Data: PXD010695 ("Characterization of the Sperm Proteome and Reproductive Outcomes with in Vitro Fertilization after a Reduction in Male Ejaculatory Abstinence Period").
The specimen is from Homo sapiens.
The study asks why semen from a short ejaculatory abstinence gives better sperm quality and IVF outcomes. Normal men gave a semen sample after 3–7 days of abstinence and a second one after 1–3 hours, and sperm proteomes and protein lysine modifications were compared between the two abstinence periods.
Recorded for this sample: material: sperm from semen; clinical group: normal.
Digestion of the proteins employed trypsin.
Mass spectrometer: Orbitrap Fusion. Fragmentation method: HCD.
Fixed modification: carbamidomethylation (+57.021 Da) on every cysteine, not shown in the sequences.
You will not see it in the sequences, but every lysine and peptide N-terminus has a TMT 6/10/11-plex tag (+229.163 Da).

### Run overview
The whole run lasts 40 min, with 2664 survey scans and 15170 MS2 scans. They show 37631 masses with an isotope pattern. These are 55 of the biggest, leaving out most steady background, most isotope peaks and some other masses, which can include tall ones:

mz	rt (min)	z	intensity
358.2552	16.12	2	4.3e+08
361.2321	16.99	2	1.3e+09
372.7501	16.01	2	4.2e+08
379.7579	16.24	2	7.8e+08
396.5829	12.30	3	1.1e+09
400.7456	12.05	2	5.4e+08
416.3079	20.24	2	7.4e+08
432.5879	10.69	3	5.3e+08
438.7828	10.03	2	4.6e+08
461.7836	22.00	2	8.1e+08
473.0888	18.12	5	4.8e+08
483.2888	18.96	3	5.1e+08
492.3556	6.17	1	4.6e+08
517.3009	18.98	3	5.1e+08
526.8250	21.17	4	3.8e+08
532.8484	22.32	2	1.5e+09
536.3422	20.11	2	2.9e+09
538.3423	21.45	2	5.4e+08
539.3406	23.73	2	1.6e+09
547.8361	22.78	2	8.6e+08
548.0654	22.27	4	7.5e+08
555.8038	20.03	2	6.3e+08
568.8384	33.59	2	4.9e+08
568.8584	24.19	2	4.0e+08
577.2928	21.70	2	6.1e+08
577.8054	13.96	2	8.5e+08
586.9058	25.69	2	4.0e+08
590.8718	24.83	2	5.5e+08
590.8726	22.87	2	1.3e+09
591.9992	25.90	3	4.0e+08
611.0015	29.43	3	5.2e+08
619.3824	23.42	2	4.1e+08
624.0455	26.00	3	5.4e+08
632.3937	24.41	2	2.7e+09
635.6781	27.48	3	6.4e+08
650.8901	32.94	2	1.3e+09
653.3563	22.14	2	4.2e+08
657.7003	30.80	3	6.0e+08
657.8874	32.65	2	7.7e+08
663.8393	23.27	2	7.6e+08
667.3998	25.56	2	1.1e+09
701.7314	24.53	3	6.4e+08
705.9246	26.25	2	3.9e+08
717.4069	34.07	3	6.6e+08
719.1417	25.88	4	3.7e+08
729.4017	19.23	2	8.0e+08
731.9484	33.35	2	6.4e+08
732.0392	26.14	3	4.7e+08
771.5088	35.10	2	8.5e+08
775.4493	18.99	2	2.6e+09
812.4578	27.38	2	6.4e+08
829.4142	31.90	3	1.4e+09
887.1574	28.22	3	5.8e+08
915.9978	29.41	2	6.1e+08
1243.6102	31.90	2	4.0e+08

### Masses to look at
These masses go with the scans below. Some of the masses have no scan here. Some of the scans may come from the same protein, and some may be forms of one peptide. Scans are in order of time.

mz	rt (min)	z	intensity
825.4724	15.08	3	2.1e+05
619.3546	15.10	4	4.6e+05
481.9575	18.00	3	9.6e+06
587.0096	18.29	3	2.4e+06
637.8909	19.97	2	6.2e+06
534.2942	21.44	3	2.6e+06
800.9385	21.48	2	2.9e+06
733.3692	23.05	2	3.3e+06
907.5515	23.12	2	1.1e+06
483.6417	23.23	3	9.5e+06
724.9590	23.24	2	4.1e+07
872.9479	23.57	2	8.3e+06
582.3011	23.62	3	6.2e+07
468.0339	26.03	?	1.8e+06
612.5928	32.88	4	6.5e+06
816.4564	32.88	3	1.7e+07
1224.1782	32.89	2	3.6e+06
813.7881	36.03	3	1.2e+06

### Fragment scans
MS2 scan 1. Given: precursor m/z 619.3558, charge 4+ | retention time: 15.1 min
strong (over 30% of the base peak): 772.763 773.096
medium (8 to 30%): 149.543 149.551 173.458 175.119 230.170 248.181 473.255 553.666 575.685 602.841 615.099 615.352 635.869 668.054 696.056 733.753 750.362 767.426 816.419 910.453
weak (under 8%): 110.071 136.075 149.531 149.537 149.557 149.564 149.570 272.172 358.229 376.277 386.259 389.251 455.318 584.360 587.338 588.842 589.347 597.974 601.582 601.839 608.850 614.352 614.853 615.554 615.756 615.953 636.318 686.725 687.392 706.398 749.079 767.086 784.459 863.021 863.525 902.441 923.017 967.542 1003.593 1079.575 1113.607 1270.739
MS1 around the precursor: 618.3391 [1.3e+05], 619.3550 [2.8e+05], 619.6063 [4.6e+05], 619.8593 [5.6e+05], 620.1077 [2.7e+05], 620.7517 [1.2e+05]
Assignments:
  175.119 y1+
  389.251 y3+
  816.419 y7+
  587.338 y8++
  1270.739 y9+
  635.869 y9++
  863.021 y11++
  575.685 y11+++
  668.054 y13+++
  706.398 y14+++
  358.229 b1+
  473.255 b2+
  636.318 b3+
  750.362 b4+
  602.841 b6++
  553.666 b8+++
  696.056 b12+++
  733.753 b13+++
  767.426 b14+++
  614.853 parent-H2O++++
  615.099 parent-NH3++++
  136.075 Imm-Y
  230.170 intact tag
  615.352 parent-NH3++++ isotope
  863.525 y11++ isotope
Assignment: QDYNPKPKPSNEITR
Est. probability: 0.99
Alternative assignments: none found

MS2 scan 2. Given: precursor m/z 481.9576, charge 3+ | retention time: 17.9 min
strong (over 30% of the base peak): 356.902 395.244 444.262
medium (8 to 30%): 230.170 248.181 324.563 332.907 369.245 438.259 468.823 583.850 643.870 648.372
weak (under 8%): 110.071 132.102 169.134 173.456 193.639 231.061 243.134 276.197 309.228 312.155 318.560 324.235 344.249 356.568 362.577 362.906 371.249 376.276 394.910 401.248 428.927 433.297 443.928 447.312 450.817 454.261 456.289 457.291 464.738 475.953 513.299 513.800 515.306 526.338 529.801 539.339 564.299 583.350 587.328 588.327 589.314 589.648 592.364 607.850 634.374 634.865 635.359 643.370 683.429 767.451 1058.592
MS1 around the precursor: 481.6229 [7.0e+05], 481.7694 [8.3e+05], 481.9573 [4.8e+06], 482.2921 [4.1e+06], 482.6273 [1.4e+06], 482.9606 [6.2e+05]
Assignments: nothing assigned
Assignment: no peptide assigned

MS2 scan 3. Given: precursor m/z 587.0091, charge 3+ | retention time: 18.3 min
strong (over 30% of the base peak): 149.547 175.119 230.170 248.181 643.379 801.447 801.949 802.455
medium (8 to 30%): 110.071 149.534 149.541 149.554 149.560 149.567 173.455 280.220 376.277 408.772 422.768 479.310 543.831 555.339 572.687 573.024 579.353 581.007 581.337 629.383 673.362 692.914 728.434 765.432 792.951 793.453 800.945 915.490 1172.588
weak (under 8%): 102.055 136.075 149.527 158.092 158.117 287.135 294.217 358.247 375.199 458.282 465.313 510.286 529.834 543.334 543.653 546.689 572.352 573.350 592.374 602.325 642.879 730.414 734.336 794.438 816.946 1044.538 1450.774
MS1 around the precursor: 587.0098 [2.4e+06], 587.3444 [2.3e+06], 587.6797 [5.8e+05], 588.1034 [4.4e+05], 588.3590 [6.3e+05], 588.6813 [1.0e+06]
Assignments:
  175.119 y1+
  375.199 y3+
  602.325 y5+
  673.362 y6+
  915.490 y8+
  1044.538 y9+
  1172.588 y10+
  294.217 b1++
  358.247 b2++
  422.768 b3++
  479.310 b4++
  543.831 b5++
  579.353 b6++
  643.379 b7++
  692.914 b8++
  728.434 b9++
  792.951 b10++
  158.092 y1-NH3+
  287.135 y2-NH3+
  581.007 parent-H2O+++
  581.337 parent-NH3+++
  102.055 Imm-E
  230.170 intact tag
  793.453 b10++ isotope
Assignment: KQELEAQVAER
Est. probability: 0.99
Alternative assignments: none found

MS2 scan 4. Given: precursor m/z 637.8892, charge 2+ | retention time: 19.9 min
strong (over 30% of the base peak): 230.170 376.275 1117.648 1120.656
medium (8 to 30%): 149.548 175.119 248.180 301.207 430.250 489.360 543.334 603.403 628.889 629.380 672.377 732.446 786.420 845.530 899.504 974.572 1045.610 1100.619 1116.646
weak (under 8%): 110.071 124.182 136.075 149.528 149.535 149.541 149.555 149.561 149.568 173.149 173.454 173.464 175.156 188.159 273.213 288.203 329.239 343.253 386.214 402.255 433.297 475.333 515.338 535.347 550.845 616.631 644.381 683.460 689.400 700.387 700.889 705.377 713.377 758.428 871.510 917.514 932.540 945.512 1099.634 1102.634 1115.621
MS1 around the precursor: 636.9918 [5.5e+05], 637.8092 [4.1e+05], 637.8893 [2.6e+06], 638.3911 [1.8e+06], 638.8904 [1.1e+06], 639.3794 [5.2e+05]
Assignments:
  376.275 y1+
  489.360 y2+
  603.403 y3+
  732.446 y4+
  845.530 y5+
  974.572 y6+
  301.207 b1+
  430.250 b2+
  543.334 b3+
  672.377 b4+
  786.420 b5+
  899.504 b6+
  273.213 a1+
  402.255 a2+
  515.338 a3+
  644.381 a4+
  758.428 a5+
  871.510 a6+
  628.889 parent-H2O++
  629.380 parent-NH3++
  230.170 intact tag
Assignment: AEIENIK
Est. probability: 0.99
Alternative assignments: none found

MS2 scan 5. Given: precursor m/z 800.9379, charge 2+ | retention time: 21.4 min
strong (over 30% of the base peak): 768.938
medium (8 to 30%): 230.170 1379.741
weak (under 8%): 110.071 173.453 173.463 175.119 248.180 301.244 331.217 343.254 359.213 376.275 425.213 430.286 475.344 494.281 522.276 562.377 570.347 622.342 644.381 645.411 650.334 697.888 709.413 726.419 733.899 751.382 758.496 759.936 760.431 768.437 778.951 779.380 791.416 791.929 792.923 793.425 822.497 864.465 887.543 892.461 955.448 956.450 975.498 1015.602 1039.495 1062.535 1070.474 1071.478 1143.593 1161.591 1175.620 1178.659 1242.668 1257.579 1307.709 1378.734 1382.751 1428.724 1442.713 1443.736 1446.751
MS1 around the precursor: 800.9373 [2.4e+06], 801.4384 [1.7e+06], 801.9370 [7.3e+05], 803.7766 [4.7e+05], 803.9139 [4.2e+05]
Assignments:
  376.275 y1+
  475.344 y2+
  562.377 y3+
  709.413 y4+
  822.497 y5+
  1242.668 y8+
  359.213 b1+
  522.276 b2+
  650.334 b3+
  779.380 b4+
  892.461 b5+
  1039.495 b6+
  645.411 y4-CH4SO+
  758.496 y5-CH4SO+
  887.543 y6-CH4SO+
  1015.602 y7-CH4SO+
  1178.659 y8-CH4SO+
  975.498 b6-CH4SO+
  1062.535 b7-CH4SO+
  331.217 a1+
  494.281 a2+
  622.342 a3+
  751.382 a4+
  864.465 a5+
  768.938 parent-CH4SO++
  791.929 parent-H2O++
  230.170 intact tag
Assignment: EYQELM[Oxidation]SVK
Est. probability: 0.99
Alternative assignments: none found

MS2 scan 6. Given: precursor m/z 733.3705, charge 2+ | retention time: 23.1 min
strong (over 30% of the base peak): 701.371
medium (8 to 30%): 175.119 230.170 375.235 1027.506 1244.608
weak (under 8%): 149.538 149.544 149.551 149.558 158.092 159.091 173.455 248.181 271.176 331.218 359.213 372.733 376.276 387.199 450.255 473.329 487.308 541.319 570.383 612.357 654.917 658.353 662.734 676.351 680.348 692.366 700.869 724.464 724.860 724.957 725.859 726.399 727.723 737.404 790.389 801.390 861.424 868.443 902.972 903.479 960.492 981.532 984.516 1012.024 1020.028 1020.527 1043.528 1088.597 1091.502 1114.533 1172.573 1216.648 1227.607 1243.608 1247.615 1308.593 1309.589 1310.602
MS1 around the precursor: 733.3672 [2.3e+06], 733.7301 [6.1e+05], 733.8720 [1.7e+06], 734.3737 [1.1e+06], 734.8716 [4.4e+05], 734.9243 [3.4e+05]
Assignments:
  175.119 y1+
  375.235 y3+
  861.424 y7+
  960.492 y8+
  359.213 b1+
  676.351 b4+
  790.389 b5+
  1091.502 b7+
  158.092 y1-NH3+
  271.176 y2-NH3+
  1043.528 y9-CH4SO+
  541.319 b3-CH4SO+
  612.357 b4-CH4SO+
  726.399 b5-CH4SO+
  1027.506 b7-CH4SO+
  1114.533 b8-CH4SO+
  331.218 a1+
  701.371 parent-CH4SO++
  724.860 parent-NH3++
  159.091 Imm-W
  230.170 intact tag
Assignment: EM[Oxidation]VANWDSLR
Est. probability: 0.99
Alternative assignments: none found
Probably mixed in: YGISSMIQSQEKPDR (3+), giving y3+ 387.199, b2+ 450.255, b5+ 737.404, b6+ 868.443, b7+ 981.532, y7+ 1088.597, y8+ 1216.648

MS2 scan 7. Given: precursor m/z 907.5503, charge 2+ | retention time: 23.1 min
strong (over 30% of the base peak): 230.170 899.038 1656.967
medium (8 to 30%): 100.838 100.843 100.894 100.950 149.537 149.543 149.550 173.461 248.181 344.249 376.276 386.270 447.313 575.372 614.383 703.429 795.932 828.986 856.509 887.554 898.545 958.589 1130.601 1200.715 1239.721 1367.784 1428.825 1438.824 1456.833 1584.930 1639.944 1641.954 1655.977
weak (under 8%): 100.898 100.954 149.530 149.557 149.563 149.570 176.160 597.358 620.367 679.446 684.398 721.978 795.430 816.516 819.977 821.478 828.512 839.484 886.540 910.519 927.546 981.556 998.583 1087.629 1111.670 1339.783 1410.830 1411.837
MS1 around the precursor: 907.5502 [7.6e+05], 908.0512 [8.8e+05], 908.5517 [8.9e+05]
Assignments:
  376.276 y1+
  447.313 y2+
  575.372 y3+
  703.429 y4+
  816.516 y5+
  887.554 y6+
  958.589 y7+
  1087.629 y8+
  1200.715 y9+
  1428.825 y11+
  386.270 b1+
  614.383 b3+
  856.509 b5+
  927.546 b6+
  998.583 b7+
  1111.670 b8+
  1239.721 b9+
  620.367 b9++
  1367.784 b10+
  684.398 b10++
  1438.824 b11+
  597.358 b3-NH3+
  839.484 b5-NH3+
  910.519 b6-NH3+
  981.556 b7-NH3+
  828.512 a5+
  1339.783 a10+
  1410.830 a11+
  898.545 parent-H2O++
  899.038 parent-NH3++
  230.170 intact tag
  1411.837 a11+ isotope
Assignment: RVELEAALQQAK
Est. probability: 0.99
Alternative assignments: none found

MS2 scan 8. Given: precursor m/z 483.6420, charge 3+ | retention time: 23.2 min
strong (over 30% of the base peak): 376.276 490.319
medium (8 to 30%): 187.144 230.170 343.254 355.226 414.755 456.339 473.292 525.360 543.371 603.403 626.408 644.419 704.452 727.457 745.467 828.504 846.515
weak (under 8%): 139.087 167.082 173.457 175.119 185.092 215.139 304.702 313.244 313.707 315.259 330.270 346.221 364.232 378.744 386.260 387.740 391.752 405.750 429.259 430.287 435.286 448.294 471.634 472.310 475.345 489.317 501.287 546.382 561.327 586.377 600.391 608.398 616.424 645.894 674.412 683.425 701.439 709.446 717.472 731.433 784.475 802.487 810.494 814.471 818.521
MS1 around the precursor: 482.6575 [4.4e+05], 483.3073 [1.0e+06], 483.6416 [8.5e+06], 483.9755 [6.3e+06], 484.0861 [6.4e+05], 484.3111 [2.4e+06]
Assignments:
  376.276 y1+
  490.319 y2+
  603.403 y3+
  704.452 y4+
  343.254 b1+
  456.339 b2+
  543.371 b3+
  644.419 b4+
  745.467 b5+
  846.515 b6+
  472.310 y2-H2O+
  473.292 y2-NH3+
  586.377 y3-NH3+
  525.360 b3-H2O+
  626.408 b4-H2O+
  727.457 b5-H2O+
  828.504 b6-H2O+
  315.259 a1+
  616.424 a4+
  717.472 a5+
  818.521 a6+
  187.144 internal TL-CO
  215.139 internal TL
  230.170 intact tag
Assignment: IISTTTLNK
Est. probability: 0.99
Alternative assignments: none found

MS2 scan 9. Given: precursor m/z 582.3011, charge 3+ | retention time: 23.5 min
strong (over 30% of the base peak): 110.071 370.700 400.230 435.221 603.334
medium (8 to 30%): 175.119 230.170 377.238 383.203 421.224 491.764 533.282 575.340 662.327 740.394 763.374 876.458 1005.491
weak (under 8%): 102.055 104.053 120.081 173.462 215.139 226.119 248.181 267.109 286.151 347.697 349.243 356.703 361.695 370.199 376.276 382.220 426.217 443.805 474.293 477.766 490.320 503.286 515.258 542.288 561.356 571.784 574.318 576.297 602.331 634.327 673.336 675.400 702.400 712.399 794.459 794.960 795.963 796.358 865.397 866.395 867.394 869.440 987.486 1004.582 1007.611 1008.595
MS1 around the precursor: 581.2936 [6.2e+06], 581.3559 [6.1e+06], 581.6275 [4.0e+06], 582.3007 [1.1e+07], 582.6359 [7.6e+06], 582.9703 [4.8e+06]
Assignments:
  175.119 y1+
  400.230 y3+
  515.258 y4+
  662.327 y5+
  763.374 y6+
  876.458 y7+
  1005.491 y8+
  571.784 y9++
  377.238 b1+
  474.293 b2+
  603.334 b3+
  740.394 b4+
  370.700 b4++
  869.440 b5+
  435.221 b5++
  491.764 b6++
  542.288 b7++
  673.336 b9++
  286.151 y2-NH3+
  382.220 y3-H2O+
  383.203 y3-NH3+
  987.486 y8-H2O+
  361.695 b4-H2O++
  426.217 b5-H2O++
  533.282 b7-H2O++
  349.243 a1+
  575.340 a3+
  712.399 a4+
  576.297 parent-H2O+++
  215.139 internal LT
  226.119 internal PQ
  267.109 internal EH
  102.055 Imm-E
  110.071 Imm-H
  120.081 Imm-F
  230.170 intact tag
Assignment: FPEHELTFDPQR
Est. probability: 0.99
Alternative assignments: none found

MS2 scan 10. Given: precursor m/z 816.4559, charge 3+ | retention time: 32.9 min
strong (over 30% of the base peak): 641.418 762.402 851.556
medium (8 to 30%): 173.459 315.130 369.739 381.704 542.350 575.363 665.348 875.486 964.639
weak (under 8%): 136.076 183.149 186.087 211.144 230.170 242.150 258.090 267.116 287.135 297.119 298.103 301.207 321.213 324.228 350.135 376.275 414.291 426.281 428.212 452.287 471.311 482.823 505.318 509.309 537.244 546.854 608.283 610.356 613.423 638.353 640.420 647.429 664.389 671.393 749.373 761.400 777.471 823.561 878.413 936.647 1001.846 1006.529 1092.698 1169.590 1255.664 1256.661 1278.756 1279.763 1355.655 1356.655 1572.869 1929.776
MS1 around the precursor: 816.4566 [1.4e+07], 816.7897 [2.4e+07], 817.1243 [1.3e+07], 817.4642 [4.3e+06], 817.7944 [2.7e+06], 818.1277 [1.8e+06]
Assignments:
  376.275 y1+
  505.318 y2+
  665.348 y3+
  762.402 y4+
  381.704 y4++
  875.486 y5+
  1006.529 y6+
  1169.590 y7+
  1355.655 y9+
  301.207 b1+
  414.291 b2+
  471.311 b3+
  542.350 b4+
  641.418 b5+
  851.556 b7+
  964.639 b8+
  1092.698 b9+
  1278.756 b11+
  1572.869 b13+
  613.423 a5+
  823.561 a7+
  936.647 a8+
  183.149 internal PL-CO
  186.087 internal QG
  211.144 internal PL
  242.150 internal IQ
  258.090 internal PC
  297.119 internal QGE-H2O
  315.130 internal QGE
  324.228 internal PLI
  350.135 internal GEY
  428.212 internal IQGE
  452.287 internal PLIQ
  509.309 internal PLIQG
  638.353 internal PLIQGE
  136.076 Imm-Y
  230.170 intact tag
  1279.763 b11+ isotope
  1356.655 y9+ isotope
Assignment: AIGAVPLIQGEYMIPCEK
Est. probability: 0.99
Alternative assignments: none found

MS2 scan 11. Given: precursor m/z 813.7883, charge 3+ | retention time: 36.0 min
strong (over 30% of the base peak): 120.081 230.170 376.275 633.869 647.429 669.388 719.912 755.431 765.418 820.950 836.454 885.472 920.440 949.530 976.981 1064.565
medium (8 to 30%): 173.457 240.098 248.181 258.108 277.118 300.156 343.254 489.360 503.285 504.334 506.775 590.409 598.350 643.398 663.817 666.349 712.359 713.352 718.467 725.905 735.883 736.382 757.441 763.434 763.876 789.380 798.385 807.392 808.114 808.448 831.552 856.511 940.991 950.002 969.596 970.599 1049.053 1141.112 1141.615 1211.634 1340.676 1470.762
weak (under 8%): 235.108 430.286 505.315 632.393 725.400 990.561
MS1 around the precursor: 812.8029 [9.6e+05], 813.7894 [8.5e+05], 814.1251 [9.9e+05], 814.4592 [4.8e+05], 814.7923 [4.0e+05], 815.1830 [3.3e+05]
Assignments:
  376.275 y1+
  504.334 y2+
  632.393 y3+
  763.434 y4+
  990.561 y6+
  1470.762 y10+
  735.883 y10++
  1049.053 y16++
  343.254 b1+
  430.286 b2+
  643.398 b4+
  757.441 b5+
  856.511 b6+
  969.596 b7+
  808.114 parent-NH3+++
  120.081 Imm-F
  230.170 intact tag
  736.382 y10++ isotope
  808.448 parent-NH3+++ isotope
  970.599 b7+ isotope
Assignment: ISVNNVLPVFDNLMQQK with a sodium ion in place of a proton (+21.982 Da) (unlocalised)
Est. probability: 0.90
Alternative assignments: none found

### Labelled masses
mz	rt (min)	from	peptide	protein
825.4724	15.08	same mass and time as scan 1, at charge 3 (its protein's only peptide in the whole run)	QDYNPKPKPSNEITR	COBLL1 (rests on one peptide)
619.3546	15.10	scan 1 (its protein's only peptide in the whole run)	QDYNPKPKPSNEITR	COBLL1 (rests on one peptide)
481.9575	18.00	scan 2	unknown	-
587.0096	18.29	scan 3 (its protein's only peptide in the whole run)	KQELEAQVAER	TCHP (rests on one peptide)
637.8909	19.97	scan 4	AEIENIK	KRT4 (or a close relative), a contaminant
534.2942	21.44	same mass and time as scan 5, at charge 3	EYQELM[Oxidation]SVK	KRT4 (or a close relative), a contaminant
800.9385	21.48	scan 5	EYQELM[Oxidation]SVK	KRT4 (or a close relative), a contaminant
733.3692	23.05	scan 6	EM[Oxidation]VANWDSLR	LARS1
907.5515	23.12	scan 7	RVELEAALQQAK	KRT4 (or a close relative), a contaminant
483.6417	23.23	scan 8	IISTTTLNK	KRT4 (or a close relative), a contaminant
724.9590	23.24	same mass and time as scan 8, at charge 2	IISTTTLNK	KRT4 (or a close relative), a contaminant
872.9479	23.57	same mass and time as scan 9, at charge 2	FPEHELTFDPQR	HYOU1
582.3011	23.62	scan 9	FPEHELTFDPQR	HYOU1
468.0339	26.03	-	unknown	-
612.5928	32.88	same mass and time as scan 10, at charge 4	AIGAVPLIQGEYMIPCEK	CTSD
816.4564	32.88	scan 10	AIGAVPLIQGEYMIPCEK	CTSD
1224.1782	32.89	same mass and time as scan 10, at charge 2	AIGAVPLIQGEYMIPCEK	CTSD
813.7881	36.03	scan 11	ISVNNVLPVFDNLMQQK plus a sodium ion in place of a proton (+21.982 Da), site not determined	CTSD

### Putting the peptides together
- Scans 4, 5, 7 and 8: 4 peptides of Keratin, type II cytoskeletal 4 (KRT4, P19013), a common contaminant. These scans cover residues 367-373, 401-412, 421-429 and 510-518 of its 520 residues. 2 of the peptides could also come from a close relative.
- Scans 10 and 11: 2 peptides of Cathepsin D (CTSD, P07339). These scans cover residues 206-222 and 314-331 of its 412 residues.